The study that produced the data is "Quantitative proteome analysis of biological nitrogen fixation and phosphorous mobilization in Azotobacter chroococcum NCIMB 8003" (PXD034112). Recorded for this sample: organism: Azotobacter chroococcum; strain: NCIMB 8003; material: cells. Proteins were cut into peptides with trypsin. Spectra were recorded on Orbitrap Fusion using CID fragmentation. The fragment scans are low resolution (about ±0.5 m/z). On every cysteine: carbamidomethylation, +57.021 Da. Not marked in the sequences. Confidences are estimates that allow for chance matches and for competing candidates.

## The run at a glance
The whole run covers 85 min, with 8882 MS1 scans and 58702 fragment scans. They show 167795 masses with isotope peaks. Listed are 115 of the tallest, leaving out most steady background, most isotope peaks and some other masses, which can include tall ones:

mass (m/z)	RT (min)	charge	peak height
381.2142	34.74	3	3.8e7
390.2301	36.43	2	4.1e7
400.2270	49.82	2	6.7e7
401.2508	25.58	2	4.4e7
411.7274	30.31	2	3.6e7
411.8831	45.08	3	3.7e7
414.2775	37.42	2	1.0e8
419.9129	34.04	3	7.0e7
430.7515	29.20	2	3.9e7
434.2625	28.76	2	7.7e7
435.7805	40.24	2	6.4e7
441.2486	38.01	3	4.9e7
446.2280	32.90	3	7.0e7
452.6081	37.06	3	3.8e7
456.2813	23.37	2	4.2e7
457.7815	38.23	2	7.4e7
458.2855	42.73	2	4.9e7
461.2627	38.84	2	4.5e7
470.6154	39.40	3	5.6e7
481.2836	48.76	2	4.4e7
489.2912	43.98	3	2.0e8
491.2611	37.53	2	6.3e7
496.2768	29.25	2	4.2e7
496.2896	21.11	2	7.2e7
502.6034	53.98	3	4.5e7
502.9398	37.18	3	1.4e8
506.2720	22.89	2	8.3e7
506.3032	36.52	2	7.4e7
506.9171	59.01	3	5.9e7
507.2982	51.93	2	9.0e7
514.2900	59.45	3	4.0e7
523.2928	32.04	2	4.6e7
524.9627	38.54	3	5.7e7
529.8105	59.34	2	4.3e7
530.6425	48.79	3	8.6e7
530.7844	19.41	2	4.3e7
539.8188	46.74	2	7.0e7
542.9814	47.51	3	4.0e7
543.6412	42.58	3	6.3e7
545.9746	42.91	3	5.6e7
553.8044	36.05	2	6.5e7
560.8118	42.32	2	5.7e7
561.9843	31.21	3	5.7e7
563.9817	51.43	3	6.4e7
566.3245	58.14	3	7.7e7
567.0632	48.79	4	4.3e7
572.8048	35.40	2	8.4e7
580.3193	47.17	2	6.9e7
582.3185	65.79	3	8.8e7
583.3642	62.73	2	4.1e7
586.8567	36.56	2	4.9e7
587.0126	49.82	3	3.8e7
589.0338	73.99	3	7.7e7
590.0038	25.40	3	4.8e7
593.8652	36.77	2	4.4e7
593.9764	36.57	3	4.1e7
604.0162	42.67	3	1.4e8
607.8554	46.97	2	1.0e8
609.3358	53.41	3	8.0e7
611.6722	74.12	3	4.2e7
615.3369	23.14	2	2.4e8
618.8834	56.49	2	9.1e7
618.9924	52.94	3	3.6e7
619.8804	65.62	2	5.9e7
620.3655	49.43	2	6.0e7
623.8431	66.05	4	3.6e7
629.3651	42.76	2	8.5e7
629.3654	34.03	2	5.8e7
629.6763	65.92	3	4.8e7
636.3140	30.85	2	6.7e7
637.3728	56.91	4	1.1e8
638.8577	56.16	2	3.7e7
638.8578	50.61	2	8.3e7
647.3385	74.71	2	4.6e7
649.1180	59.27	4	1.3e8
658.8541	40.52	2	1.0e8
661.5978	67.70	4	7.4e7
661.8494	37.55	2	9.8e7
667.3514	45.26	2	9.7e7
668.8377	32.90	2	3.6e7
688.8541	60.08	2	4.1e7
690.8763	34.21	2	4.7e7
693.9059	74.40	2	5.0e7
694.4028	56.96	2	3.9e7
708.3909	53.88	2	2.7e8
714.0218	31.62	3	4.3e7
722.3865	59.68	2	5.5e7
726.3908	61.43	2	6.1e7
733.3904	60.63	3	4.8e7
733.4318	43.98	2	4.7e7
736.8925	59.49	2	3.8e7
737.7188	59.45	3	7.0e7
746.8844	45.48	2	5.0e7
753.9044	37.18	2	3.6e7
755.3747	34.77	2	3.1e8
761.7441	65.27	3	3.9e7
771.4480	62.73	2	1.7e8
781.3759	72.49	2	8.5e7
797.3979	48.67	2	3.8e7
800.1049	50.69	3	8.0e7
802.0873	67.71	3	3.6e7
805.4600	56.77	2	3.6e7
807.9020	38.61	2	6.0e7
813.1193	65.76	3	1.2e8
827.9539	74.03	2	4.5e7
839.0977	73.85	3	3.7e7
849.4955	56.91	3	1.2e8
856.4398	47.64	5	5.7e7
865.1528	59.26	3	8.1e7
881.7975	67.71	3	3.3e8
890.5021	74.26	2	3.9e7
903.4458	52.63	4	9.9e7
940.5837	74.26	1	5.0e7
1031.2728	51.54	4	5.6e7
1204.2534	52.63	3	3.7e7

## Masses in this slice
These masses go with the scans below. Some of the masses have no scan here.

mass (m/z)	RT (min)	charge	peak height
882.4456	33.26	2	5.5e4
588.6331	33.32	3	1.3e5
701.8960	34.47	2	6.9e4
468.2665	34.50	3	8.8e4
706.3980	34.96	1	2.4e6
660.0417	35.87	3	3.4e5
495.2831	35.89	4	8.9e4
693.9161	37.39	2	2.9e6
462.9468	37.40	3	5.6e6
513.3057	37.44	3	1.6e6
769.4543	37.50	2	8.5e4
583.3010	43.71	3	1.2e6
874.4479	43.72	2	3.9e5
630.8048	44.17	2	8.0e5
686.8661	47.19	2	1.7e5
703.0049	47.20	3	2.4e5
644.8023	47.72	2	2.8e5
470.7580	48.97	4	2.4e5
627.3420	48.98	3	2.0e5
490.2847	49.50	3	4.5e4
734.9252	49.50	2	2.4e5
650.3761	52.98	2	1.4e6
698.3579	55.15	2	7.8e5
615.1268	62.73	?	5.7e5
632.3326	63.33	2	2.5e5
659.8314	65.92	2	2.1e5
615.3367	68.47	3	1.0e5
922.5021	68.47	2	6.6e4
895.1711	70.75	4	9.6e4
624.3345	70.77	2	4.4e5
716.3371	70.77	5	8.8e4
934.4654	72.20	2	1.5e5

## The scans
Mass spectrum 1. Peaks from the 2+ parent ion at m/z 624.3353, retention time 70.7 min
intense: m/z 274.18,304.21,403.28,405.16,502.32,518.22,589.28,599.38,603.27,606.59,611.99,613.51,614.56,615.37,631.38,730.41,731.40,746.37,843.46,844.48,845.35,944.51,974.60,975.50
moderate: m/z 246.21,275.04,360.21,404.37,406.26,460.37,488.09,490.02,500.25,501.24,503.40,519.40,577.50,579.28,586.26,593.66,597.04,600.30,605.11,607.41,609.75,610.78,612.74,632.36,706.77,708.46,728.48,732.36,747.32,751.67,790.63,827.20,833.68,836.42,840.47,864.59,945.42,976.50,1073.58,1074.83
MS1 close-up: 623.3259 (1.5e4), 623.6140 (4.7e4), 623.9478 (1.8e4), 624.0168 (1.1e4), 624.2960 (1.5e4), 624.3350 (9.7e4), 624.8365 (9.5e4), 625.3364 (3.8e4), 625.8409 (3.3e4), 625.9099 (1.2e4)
Best candidate: SWMLVEVVER (almost certain, 99%)
Peak assignments: a2+ = 246.21, b2+ = 274.18, y2+ = 304.21, y3+ = 403.28, y3+ 13C = 404.37, b3+ = 405.16, b3+ 13C = 406.26, b4-H2O+ = 500.25, y4+ = 502.32, y4+ 13C = 503.40, b4+ = 518.22, b4+ 13C = 519.40, precursor-H2O++ = 615.37, y5+ = 631.38, y5+ 13C = 632.36, y6+ = 730.41, y6+ 13C = 731.40, b6+ = 746.37, b6+ 13C = 747.32, y7+ = 843.46, y7+ 13C = 844.48, b7+ = 845.35, b8+ = 944.51, b8+ 13C = 945.42, y8+ = 974.60, y8+ 13C = 975.50, b9+ = 1073.58

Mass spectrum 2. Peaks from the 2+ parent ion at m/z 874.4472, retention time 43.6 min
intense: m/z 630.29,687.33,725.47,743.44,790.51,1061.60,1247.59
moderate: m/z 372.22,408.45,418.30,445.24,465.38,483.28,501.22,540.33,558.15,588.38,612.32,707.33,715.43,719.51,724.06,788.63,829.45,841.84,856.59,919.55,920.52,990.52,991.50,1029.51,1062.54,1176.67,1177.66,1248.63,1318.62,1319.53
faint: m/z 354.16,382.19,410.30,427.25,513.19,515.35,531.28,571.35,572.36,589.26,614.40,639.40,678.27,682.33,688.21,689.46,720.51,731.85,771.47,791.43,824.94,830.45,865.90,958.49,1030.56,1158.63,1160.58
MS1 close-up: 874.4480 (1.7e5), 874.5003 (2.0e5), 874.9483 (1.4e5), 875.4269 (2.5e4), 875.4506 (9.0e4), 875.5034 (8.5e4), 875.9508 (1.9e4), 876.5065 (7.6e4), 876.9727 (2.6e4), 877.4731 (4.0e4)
Best candidate: TAEKAADAAEAMGITAAR (almost certain, 99%)
Peak assignments: y4+ = 418.30, b5-H2O+ = 483.28, b5+ = 501.22, y6-NH3+ = 571.35, b6+ = 572.36, y6+ = 588.38, y6+ 13C = 589.26, b7+ = 687.33, b7+ 13C = 688.21, y7+ = 719.51, y7+ 13C = 720.51, y15++ = 724.06, y16++ = 788.63, y8+ = 790.51, y8+ 13C = 791.43, b9+ = 829.45, b9+ 13C = 830.45, y9+ = 919.55, y9+ 13C = 920.52, b10+ = 958.49, y10+ = 990.52, y10+ 13C = 991.50, b11+ = 1029.51, b11+ 13C = 1030.56, y11+ = 1061.60, y11+ 13C = 1062.54, y12-H2O+ = 1158.63, b12+ = 1160.58, y12+ = 1176.67, y12+ 13C = 1177.66, y13+ = 1247.59, y13+ 13C = 1248.63, y14+ = 1318.62, y14+ 13C = 1319.53

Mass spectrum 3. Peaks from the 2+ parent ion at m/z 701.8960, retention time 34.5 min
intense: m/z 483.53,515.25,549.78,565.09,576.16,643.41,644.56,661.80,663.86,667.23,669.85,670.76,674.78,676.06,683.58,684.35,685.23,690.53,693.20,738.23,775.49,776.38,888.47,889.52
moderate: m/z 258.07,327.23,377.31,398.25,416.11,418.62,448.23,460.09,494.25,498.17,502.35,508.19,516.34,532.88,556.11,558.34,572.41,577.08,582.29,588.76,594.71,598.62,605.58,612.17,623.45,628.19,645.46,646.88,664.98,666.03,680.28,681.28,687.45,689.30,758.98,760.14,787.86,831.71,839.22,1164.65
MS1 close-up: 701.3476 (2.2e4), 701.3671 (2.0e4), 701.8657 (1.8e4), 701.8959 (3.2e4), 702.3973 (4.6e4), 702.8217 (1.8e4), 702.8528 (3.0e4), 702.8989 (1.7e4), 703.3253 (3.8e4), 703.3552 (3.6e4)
Best candidate: SAEQVIAKQVSSR (almost certain, 99%)
Peak assignments: b4-H2O+ = 398.25, b4+ = 416.11, y4+ = 448.23, y9++ = 494.25, b5-NH3+ = 498.17, b5+ = 515.25, y10++ or y5-H2O+ = 558.34, y5+ = 576.16, y5+ 13C = 577.08, b6+ = 628.19, b7-H2O+ = 681.28, precursor-H2O++ = 693.20, y7+ = 775.49, y7+ 13C = 776.38, y8+ = 888.47, y8+ 13C = 889.52

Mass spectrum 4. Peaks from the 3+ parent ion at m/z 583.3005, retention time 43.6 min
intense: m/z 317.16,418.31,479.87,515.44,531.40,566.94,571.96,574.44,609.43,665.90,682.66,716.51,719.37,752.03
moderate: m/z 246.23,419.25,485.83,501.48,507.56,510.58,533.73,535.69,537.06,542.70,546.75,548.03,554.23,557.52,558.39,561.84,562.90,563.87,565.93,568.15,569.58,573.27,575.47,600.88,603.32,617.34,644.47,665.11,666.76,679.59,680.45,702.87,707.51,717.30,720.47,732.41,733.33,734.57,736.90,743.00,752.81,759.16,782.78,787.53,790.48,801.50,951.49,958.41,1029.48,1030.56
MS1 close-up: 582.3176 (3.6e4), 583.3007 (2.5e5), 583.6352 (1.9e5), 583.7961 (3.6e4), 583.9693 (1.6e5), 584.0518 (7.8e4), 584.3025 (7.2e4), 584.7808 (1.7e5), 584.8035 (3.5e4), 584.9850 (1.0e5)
The same neutral mass as scan 2, in a different charge state and at about the same time. Recurring here: scan 2's b5+, b10+, b11+, y4+, y7+ and y8+.
Best candidate: TAEKAADAAEAMGITAAR (almost certain, 99%)
Peak assignments: y2+ = 246.23, y3+ = 317.16, y4+ = 418.31, y4+ 13C = 419.25, b10++ = 479.87, b5+ = 501.48, b11++ = 515.44, y5+ or y11++ = 531.40, b6-H2O+ = 554.23, b13++ = 609.43, b14++ = 665.90, b15-H2O++ = 707.51, b15++ = 716.51, y7+ = 719.37, b16-H2O++ = 743.00, b16++ = 752.03, b17++ = 787.53, y8+ = 790.48, b10+ = 958.41, b11+ = 1029.48, b11+ 13C = 1030.56

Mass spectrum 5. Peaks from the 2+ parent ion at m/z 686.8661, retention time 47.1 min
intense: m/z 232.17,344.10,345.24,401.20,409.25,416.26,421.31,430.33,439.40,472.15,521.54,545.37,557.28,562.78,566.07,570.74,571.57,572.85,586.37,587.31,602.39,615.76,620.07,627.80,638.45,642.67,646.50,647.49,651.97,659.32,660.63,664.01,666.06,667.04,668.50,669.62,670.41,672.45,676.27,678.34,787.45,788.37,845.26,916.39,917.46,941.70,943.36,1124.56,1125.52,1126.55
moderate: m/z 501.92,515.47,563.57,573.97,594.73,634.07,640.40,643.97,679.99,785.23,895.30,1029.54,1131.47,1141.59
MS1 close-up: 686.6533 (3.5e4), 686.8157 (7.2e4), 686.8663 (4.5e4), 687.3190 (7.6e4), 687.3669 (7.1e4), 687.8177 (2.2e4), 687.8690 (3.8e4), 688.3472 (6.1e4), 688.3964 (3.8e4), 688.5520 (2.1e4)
Best candidate: EITLEQNEALGR (almost certain, 99%)
Peak assignments: y2+ = 232.17, b3+ = 344.10, y4+ = 416.26, y9++ = 515.47, y5+ = 545.37, y10++ = 566.07, b5+ = 586.37, y6+ = 659.32, y7+ = 787.45, y8+ = 916.39, y8+ 13C = 917.46, y9+ = 1029.54, b10+ = 1141.59

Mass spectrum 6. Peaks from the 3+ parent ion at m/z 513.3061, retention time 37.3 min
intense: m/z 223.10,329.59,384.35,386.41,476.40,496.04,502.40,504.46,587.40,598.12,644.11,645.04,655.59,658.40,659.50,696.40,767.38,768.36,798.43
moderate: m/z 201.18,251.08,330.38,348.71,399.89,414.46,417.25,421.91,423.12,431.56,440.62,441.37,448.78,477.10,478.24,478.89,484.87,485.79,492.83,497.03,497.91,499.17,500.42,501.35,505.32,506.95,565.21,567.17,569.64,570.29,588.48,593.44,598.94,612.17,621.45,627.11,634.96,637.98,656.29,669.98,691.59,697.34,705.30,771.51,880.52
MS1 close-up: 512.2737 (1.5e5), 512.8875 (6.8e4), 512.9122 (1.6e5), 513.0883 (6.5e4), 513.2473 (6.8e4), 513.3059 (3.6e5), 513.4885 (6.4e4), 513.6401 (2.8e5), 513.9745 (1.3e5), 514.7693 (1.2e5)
Best candidate: RLPEAEALAAVNKR (almost certain, 99%)
Peak assignments: b6++ = 348.71, b7++ = 384.35, y7++ = 386.41, y3+ = 417.25, y8++ = 421.91, b8-H2O++ = 431.56, b9++ = 476.40, y9-H2O++ = 477.10, b4-H2O+ = 478.24, y5-NH3+ = 570.29, y5+ = 587.40, y5+ 13C = 588.48, y12++ = 634.96, y6+ = 658.40, y6+ 13C = 659.50, y13++ = 691.59, b6+ = 696.40, b6+ 13C = 697.34, b7+ = 767.38, b7+ 13C = 768.36, y7+ = 771.51, b8+ = 880.52

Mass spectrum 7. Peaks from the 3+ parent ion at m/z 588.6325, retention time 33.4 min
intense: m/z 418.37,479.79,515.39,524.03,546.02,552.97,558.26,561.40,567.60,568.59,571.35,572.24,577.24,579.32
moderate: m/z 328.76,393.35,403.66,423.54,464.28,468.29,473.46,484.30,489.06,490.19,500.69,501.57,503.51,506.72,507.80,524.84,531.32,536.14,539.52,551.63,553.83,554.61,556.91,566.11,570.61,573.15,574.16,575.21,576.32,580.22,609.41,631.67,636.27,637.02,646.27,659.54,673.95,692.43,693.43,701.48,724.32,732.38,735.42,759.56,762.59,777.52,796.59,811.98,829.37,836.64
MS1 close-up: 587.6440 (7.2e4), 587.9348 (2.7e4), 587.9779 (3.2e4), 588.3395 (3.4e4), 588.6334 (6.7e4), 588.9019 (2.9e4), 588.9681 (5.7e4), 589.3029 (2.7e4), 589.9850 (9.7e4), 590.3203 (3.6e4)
Compared with scan 2, the neutral mass is about 16.00 Da heavier. Recurring here: scan 2's b9+ and y4+. Moved by the same mass, divided by the ion's charge: scan 2's y7+ to 735.42, y16++ to 796.59.
Best candidate: TAEKAADAAEAM[Oxidation]GITAAR (almost certain, 99%)
Peak assignments: y8++ = 403.66, y4+ = 418.37, y9++ = 468.29, b10++ = 479.79, b11++ = 515.39, y5+ = 531.32, y11++ = 539.52, b14++ = 673.95, b15++ = 724.32, y7+ = 735.42, y16++ = 796.59, b9+ = 829.37

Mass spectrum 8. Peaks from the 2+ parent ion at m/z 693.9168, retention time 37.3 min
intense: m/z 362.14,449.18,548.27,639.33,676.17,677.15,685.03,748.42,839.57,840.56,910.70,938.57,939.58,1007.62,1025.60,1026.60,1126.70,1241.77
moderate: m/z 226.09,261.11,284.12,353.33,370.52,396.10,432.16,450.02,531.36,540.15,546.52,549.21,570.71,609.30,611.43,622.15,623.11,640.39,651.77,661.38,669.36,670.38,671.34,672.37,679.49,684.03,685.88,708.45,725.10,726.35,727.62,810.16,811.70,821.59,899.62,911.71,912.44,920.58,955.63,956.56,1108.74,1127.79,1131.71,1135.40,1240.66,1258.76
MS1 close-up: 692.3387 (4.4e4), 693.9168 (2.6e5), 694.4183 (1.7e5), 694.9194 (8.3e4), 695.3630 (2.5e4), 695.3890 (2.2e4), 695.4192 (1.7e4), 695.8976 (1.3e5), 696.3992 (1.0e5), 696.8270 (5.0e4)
Best candidate: VRGGLGVSIVSTNK (almost certain, 99%)
Peak assignments: y2+ = 261.11, y3+ = 362.14, y4-NH3+ = 432.16, y4+ = 449.18, y4+ 13C = 450.02, y5-NH3+ = 531.36, y5+ = 548.27, y5+ 13C = 549.21, b7+ = 639.33, b7+ 13C = 640.39, y6+ = 661.38, precursor-H2O++ = 685.03, b8-H2O+ = 708.45, b8+ = 726.35, y7+ = 748.42, b9-H2O+ = 821.59, b9+ = 839.57, b9+ 13C = 840.56, b10-H2O+ = 920.58, b10+ = 938.57, b10+ 13C = 939.58, b11-H2O+ = 1007.62, b11+ = 1025.60, b11+ 13C = 1026.60, b12-H2O+ = 1108.74, b12+ = 1126.70, b12+ 13C = 1127.79, y12+ = 1131.71, b13+ = 1240.66

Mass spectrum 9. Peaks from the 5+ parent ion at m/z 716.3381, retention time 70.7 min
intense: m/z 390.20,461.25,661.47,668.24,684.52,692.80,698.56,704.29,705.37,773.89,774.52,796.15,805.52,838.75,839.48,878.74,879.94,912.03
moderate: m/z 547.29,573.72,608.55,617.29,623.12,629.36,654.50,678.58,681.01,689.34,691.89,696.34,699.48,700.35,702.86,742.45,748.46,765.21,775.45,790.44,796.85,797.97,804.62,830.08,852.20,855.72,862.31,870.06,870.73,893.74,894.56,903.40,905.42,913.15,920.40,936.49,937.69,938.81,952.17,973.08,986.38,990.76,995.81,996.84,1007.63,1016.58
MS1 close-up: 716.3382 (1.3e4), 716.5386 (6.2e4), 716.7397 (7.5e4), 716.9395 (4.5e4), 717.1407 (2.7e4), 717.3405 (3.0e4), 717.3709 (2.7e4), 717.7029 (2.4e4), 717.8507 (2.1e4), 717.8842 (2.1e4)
Best candidate: QQHVTMPARDVDDDFFEYGKMFDGSSIAGWK (highly likely, 90%)
Peak assignments: y3+ = 390.20, y4+ = 461.25, y6+ = 661.47, y13++ = 692.80, y7+ = 748.46, y14++ = 773.89, y8+ = 805.52, y15++ = 838.75, b15++ = 878.74, y16++ = 912.03, y9+ = 920.40, b16++ or y25+++ = 952.17, b17++ = 1016.58

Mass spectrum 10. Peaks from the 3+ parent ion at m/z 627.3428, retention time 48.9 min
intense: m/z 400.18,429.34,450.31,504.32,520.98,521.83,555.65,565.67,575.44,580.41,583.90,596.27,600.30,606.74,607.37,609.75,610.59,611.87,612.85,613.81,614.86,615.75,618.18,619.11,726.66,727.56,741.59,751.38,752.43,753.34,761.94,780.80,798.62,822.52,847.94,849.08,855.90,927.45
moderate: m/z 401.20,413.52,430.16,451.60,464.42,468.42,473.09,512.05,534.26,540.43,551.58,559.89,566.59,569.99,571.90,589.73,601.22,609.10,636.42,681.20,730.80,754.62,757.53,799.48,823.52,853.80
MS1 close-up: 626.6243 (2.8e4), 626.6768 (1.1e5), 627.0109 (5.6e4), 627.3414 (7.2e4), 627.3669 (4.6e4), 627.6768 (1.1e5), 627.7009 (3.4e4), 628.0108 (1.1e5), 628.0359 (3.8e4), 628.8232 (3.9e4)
Best candidate: VMRPFVAGSIADADFKR (almost certain, 99%)
Peak assignments: y3+ = 450.31, y8++ = 468.42, y9++ = 512.05, y10++ = 540.43, b11++ = 565.67, y5+ = 636.42, y6+ = 751.38, y6+ 13C = 752.43, y7+ = 822.52, y7+ 13C = 823.52, b16++ = 853.80

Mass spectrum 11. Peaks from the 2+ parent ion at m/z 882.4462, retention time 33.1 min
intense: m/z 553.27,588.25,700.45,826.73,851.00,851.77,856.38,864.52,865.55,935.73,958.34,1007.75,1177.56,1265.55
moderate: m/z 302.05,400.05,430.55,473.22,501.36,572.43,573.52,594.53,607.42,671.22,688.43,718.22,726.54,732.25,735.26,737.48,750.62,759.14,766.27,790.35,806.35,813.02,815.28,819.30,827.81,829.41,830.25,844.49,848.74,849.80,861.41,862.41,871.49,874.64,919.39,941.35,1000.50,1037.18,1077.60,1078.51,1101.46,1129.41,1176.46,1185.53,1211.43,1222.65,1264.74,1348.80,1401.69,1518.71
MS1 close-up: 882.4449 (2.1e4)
Compared with scan 2, this peptide measures about 16.00 Da heavier. Shared peaks include scan 2's b5+, b6+, b9+, b10+ and y6+. Shifted by that mass: scan 2's b12+ to 1176.46, y7+ to 735.26, y8+ to 806.35, y11+ to 1077.60.
Best candidate: TAEKAADAAEAM[Oxidation]GITAAR (almost certain, 99%)
Peak assignments: b3+ = 302.05, a5+ = 473.22, b5+ = 501.36, b6+ = 572.43, y6+ = 588.25, y7-NH3+ = 718.22, y7+ = 735.26, y8+ = 806.35, b9+ = 829.41, b10-NH3+ = 941.35, b10+ = 958.34, y11+ = 1077.60, y11+ 13C = 1078.51, b12+ = 1176.46, b16+ = 1518.71

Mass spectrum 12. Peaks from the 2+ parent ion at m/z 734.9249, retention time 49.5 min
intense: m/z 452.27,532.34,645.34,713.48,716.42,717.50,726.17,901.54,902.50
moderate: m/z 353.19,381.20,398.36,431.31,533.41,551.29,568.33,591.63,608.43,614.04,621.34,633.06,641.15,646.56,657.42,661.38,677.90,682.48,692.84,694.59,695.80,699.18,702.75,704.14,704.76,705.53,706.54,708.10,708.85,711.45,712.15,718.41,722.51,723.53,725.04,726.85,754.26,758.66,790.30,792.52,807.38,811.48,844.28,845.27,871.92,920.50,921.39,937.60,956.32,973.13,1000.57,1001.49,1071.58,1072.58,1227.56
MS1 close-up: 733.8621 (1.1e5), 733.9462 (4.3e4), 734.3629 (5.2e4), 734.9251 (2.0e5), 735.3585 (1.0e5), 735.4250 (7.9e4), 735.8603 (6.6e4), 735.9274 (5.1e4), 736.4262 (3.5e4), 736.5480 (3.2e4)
Best candidate: QIGVAVGQAITGQAR (almost certain, 99%)
Peak assignments: b4-NH3+ = 381.20, b4+ = 398.36, y4+ = 431.31, b5-NH3+ = 452.27, y5+ = 532.34, y5+ 13C = 533.41, b6-NH3+ = 551.29, b6+ = 568.33, b7-NH3+ = 608.43, y6+ = 645.34, y7+ = 716.42, precursor-H2O++ = 726.17, b9-NH3+ = 807.38, y9+ = 901.54, y9+ 13C = 902.50, b10-NH3+ = 920.50, b10-NH3+ 13C = 921.39, b10+ = 937.60, y10+ = 1000.57, y10+ 13C = 1001.49, y11+ = 1071.58, y11+ 13C = 1072.58, y13+ = 1227.56

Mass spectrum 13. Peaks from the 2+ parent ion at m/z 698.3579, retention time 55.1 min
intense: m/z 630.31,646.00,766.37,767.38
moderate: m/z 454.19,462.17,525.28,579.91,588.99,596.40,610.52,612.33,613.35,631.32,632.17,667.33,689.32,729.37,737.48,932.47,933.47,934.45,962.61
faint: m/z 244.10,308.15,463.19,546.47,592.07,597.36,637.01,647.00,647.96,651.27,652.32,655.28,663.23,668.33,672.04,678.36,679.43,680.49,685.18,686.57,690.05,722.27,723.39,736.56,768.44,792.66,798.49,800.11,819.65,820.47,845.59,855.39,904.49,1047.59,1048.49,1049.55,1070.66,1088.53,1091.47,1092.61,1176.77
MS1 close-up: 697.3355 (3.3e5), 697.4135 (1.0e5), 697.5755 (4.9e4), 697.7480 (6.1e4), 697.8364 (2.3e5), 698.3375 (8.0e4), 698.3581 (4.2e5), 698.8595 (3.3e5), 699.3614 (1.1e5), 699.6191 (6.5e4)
Best candidate: AHVPDFVPVEQAS (almost certain, 99%)
Peak assignments: b3+ = 308.15, b11++ = 610.52, y6-H2O+ = 612.33, y6+ = 630.31, y6+ 13C = 631.32, b12++ = 646.00, b6+ = 667.33, b6+ 13C = 668.33, precursor-H2O++ = 689.32, y7+ = 729.37, b7+ = 766.37, b7+ 13C = 767.38, b9+ = 962.61, y10+ = 1088.53, b10+ = 1091.47, b10+ 13C = 1092.61

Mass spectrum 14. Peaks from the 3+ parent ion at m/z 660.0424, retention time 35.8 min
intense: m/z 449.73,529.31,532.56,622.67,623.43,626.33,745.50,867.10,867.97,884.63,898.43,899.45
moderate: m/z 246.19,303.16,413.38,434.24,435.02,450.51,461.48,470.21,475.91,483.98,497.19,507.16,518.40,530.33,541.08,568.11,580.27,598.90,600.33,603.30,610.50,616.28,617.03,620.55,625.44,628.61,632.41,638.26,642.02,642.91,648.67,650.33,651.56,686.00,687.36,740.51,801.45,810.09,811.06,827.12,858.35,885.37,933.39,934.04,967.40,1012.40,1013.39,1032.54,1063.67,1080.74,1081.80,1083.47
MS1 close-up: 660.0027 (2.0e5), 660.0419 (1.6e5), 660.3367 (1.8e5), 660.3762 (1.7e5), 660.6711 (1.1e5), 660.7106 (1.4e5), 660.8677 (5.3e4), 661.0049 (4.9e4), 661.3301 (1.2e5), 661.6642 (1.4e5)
Best candidate: RAELKAIIANPNSAPEQR (almost certain, 99%)
Peak assignments: y2+ = 303.16, y8++ = 449.73, b4+ = 470.21, b9++ = 483.98, y9++ = 507.16, y4+ = 529.31, y4+ 13C = 530.33, b10++ = 541.08, b5-H2O+ or b11-H2O++ = 580.27, y11++ = 598.90, y5+ = 600.33, y6+ = 687.36, y7+ = 801.45, y16-H2O++ = 867.10, y8+ = 898.43, y8+ 13C = 899.45, y9+ = 1012.40, y9+ 13C = 1013.39, b10-NH3+ = 1063.67, b10+ = 1080.74, b10+ 13C = 1081.80, y10+ = 1083.47

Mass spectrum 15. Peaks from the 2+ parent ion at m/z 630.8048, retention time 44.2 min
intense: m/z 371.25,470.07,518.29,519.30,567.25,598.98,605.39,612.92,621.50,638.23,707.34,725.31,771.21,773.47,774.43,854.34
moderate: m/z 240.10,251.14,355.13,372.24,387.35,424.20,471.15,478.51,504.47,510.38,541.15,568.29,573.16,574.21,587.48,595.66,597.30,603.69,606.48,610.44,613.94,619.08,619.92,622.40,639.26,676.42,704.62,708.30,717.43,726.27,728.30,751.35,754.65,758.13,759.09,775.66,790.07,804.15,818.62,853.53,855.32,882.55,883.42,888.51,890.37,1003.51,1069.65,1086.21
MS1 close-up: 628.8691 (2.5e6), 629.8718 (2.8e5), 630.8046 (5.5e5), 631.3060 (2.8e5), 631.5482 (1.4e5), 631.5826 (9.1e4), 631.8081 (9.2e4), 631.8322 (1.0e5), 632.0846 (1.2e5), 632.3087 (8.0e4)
Best candidate: EQDDPASFPVR (almost certain, 99%)
Peak assignments: b2-H2O+ = 240.10, b3-H2O+ = 355.13, y3+ = 371.25, y3+ 13C = 372.24, y7++ = 387.35, y4+ = 518.29, y4+ 13C = 519.30, b5-H2O+ = 567.25, b5-H2O+ 13C = 568.29, y5+ = 605.39, y5+ 13C = 606.48, b6-H2O+ = 638.23, y6+ = 676.42, b7-H2O+ = 725.31, y7+ = 773.47, y7+ 13C = 774.43, y8+ = 888.51, b8+ = 890.37, y9+ = 1003.51

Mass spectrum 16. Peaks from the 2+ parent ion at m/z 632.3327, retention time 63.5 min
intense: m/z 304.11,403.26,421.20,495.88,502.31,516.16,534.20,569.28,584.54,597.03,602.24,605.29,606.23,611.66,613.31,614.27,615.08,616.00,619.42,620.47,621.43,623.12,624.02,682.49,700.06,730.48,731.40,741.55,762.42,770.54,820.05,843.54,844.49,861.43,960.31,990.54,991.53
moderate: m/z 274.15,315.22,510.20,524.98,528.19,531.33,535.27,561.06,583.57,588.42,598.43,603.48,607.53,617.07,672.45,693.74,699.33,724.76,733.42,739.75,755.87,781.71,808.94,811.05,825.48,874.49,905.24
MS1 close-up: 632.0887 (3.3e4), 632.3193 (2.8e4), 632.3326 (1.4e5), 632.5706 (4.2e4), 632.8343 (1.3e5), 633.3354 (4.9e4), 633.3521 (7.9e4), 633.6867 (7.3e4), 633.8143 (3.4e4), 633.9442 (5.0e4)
Against scan 1, the neutral mass is about 15.99 Da heavier. Recurring here: scan 1's b2+, y2+, y3+, y4+, y6+ and y7+. Moved by the same mass: that scan's b3+ to 421.20, b4+ to 534.20, b6+ to 762.42, b7+ to 861.43, y8+ to 990.54.
Best candidate: SWM[Oxidation]LVEVVER (almost certain, 99%)
Peak assignments: b2+ = 274.15, y2+ = 304.11, y3+ = 403.26, b3+ = 421.20, y8++ = 495.88, y4+ = 502.31, b4+ = 534.20, b4+ 13C = 535.27, precursor-H2O++ = 623.12, y6+ = 730.48, y6+ 13C = 731.40, b6+ = 762.42, y7-H2O+ = 825.48, y7+ = 843.54, y7+ 13C = 844.49, b7+ = 861.43, y8+ = 990.54, y8+ 13C = 991.53

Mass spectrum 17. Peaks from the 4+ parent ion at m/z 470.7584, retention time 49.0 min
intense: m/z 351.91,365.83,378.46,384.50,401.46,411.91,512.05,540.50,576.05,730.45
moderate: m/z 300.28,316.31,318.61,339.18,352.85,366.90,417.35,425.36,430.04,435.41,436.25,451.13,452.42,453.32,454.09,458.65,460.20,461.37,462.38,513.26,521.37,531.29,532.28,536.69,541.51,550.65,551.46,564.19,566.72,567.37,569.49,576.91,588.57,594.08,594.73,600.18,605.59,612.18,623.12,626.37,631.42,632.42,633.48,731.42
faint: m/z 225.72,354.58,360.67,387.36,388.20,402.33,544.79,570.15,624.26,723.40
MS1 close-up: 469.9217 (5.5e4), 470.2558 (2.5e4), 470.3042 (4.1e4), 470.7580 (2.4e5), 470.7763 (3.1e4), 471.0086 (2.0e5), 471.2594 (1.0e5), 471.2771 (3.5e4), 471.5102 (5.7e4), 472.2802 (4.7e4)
Best candidate: VMRPFVAGSIADADFKR (almost certain, 99%)
Peak assignments: b6++ = 365.83, y11+++ = 384.50, b3+ = 387.36, b7++ = 401.46, y7++ = 411.91, b8++ = 430.04, y9++ = 512.05, y10++ = 540.50, y11++ = 576.05, b12++ = 623.12, b5+ = 631.42, b5+ 13C = 632.42, b6+ = 730.45, b6+ 13C = 731.42

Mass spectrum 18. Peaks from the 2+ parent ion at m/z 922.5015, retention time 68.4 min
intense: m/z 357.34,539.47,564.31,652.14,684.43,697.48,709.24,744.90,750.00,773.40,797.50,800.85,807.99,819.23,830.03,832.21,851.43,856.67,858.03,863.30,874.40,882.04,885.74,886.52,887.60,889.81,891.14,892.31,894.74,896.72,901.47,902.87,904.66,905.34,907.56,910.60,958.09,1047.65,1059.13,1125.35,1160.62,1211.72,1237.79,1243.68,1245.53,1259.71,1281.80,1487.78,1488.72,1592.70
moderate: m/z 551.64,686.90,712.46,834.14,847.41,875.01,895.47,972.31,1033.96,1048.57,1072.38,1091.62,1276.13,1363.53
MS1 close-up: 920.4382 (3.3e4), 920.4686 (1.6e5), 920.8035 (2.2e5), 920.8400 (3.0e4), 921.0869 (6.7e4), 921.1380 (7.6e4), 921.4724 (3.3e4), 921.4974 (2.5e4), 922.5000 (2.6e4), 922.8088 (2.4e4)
Best candidate: SAFEQAYHLLQQAPLK (highly likely, 90%)
Peak assignments: y3+ = 357.34, y6+ = 684.43, y7+ = 797.50, y8+ = 910.60, y9+ = 1047.65, y9+ 13C = 1048.57, b10+ = 1160.62, y11+ = 1281.80, b13+ = 1487.78, b13+ 13C = 1488.72

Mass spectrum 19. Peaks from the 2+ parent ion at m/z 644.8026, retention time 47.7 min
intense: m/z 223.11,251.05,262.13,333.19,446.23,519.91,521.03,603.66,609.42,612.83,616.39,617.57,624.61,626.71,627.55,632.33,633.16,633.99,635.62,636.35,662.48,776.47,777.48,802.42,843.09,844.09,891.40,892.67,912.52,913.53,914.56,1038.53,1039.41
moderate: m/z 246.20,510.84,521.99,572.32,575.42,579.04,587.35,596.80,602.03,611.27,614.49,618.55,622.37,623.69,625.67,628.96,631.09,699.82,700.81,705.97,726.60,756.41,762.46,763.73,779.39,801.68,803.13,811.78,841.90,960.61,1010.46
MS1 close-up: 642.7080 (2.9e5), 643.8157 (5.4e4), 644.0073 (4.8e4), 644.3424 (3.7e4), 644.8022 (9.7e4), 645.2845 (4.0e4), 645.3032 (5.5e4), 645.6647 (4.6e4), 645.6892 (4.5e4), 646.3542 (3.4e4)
Best candidate: SYFDNSELASR (almost certain, 99%)
Peak assignments: a2+ = 223.11, b2+ = 251.05, y2+ = 262.13, y3+ = 333.19, y4+ = 446.23, y9++ = 519.91, y5+ = 575.42, precursor-H2O++ = 635.62, y6+ = 662.48, y7+ = 776.47, y8+ = 891.40, b9-NH3+ = 1010.46, y9+ = 1038.53, y9+ 13C = 1039.41

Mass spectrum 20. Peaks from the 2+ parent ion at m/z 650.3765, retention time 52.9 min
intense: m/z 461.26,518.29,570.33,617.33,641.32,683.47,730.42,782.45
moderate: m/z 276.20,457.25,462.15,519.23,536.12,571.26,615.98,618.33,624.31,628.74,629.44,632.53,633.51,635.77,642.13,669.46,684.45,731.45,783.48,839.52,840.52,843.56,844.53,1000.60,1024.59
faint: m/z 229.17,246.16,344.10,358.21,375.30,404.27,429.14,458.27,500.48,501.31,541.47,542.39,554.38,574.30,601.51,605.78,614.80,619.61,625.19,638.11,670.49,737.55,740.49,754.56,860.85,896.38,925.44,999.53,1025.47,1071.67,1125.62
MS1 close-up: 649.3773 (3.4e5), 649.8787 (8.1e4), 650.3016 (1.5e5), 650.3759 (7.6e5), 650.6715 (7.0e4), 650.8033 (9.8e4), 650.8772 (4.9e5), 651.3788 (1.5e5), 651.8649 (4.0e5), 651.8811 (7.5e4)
Best candidate: IDEVILVGGQTR (almost certain, 99%)
Peak assignments: b2+ = 229.17, y2+ = 276.20, b3+ = 358.21, y3+ = 404.27, b4+ = 457.25, b4+ 13C = 458.27, y4+ = 461.26, y4+ 13C = 462.15, y5+ = 518.29, y5+ 13C = 519.23, b5+ = 570.33, b5+ 13C = 571.26, y6+ = 617.33, y6+ 13C = 618.33, precursor-H2O++ = 641.32, b6+ = 683.47, b6+ 13C = 684.45, y7+ = 730.42, y7+ 13C = 731.45, b7+ = 782.45, b7+ 13C = 783.48, b8+ = 839.52, b8+ 13C = 840.52, y8+ = 843.56, y8+ 13C = 844.53, b9+ = 896.38, b10+ = 1024.59, b10+ 13C = 1025.47, y10+ = 1071.67, b11+ = 1125.62

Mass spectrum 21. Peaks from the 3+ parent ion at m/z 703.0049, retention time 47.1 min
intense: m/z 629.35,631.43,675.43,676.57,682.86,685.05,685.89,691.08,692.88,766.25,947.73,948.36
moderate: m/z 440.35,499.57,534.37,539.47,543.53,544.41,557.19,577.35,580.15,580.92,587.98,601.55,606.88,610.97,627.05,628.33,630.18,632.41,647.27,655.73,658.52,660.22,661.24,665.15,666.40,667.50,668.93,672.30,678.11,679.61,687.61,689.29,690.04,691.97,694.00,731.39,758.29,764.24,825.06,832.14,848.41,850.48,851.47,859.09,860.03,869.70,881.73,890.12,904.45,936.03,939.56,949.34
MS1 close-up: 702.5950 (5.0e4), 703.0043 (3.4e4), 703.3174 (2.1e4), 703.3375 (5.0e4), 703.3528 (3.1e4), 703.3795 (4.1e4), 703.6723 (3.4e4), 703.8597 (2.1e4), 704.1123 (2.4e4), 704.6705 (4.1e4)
Best candidate: not identified

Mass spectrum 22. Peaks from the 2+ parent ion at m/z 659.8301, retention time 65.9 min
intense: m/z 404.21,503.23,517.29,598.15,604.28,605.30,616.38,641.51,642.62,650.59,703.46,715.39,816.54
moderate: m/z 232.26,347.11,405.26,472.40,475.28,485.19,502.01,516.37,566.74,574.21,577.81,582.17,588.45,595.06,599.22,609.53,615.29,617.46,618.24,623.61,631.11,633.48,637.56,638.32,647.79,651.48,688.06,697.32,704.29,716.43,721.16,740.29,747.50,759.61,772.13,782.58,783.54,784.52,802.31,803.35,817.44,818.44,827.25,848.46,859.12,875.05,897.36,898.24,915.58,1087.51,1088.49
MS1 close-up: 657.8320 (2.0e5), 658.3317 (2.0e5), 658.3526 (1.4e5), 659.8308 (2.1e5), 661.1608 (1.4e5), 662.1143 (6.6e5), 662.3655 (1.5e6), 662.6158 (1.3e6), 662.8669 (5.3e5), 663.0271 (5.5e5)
Best candidate: SGDGWLVSLGDGR (almost certain, 99%)
Peak assignments: y2+ = 232.26, y3+ = 347.11, y4+ = 404.21, y4+ 13C = 405.26, a5+ = 475.28, b5-H2O+ = 485.19, y9++ = 502.01, b5+ = 503.23, y5+ = 517.29, y6+ = 604.28, y6+ 13C = 605.30, b6+ or y12++ = 616.38, precursor-H2O++ = 650.59, b7-H2O+ = 697.32, y7+ = 703.46, y7+ 13C = 704.29, b7+ = 715.39, b7+ 13C = 716.43, b8+ = 802.31, b8+ 13C = 803.35, y8+ = 816.54, y8+ 13C = 817.44, b9+ = 915.58, b11+ = 1087.51, b11+ 13C = 1088.49

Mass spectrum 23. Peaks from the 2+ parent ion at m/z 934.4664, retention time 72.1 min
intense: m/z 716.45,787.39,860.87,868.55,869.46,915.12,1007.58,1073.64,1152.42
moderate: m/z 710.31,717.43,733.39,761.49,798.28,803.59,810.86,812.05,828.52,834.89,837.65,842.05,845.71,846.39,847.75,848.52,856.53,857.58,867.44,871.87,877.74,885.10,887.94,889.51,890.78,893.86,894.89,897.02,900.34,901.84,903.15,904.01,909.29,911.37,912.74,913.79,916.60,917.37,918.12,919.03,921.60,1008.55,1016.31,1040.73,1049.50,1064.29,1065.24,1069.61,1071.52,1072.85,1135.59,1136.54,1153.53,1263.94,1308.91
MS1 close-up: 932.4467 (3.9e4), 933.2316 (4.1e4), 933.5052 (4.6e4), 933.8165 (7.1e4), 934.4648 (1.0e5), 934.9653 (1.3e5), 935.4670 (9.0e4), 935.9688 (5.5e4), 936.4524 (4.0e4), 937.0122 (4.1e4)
Best candidate: SGFDAAALQGYAPEFAPR (highly likely, 90%)
Peak assignments: y6+ = 716.45, y6+ 13C = 717.43, b8+ = 733.39, y7+ = 787.39, y9+ = 1007.58, y9+ 13C = 1008.55, y10+ = 1135.59, y10+ 13C = 1136.54, b12+ = 1152.42, b12+ 13C = 1153.53

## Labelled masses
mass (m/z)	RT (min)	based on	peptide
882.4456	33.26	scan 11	TAEKAADAAEAM[Oxidation]GITAAR
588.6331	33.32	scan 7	TAEKAADAAEAM[Oxidation]GITAAR
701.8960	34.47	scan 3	SAEQVIAKQVSSR
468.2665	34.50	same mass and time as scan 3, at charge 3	SAEQVIAKQVSSR
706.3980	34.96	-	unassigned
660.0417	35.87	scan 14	RAELKAIIANPNSAPEQR
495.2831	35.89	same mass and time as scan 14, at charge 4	RAELKAIIANPNSAPEQR
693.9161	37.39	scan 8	VRGGLGVSIVSTNK
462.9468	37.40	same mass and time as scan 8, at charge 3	VRGGLGVSIVSTNK
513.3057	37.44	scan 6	RLPEAEALAAVNKR
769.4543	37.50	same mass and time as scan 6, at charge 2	RLPEAEALAAVNKR
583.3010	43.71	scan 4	TAEKAADAAEAMGITAAR
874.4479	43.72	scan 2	TAEKAADAAEAMGITAAR
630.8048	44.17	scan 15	EQDDPASFPVR
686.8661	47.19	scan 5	EITLEQNEALGR
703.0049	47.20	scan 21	unassigned
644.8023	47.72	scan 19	SYFDNSELASR
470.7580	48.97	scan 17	VMRPFVAGSIADADFKR
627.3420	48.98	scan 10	VMRPFVAGSIADADFKR
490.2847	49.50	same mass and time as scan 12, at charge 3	QIGVAVGQAITGQAR
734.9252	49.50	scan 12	QIGVAVGQAITGQAR
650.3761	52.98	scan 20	IDEVILVGGQTR
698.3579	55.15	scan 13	AHVPDFVPVEQAS
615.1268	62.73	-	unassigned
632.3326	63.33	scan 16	SWM[Oxidation]LVEVVER
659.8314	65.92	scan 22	SGDGWLVSLGDGR
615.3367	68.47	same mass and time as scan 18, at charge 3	SAFEQAYHLLQQAPLK
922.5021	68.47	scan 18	SAFEQAYHLLQQAPLK
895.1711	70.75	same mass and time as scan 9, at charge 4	QQHVTMPARDVDDDFFEYGKMFDGSSIAGWK
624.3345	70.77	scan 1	SWMLVEVVER
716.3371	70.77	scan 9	QQHVTMPARDVDDDFFEYGKMFDGSSIAGWK
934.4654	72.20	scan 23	SGFDAAALQGYAPEFAPR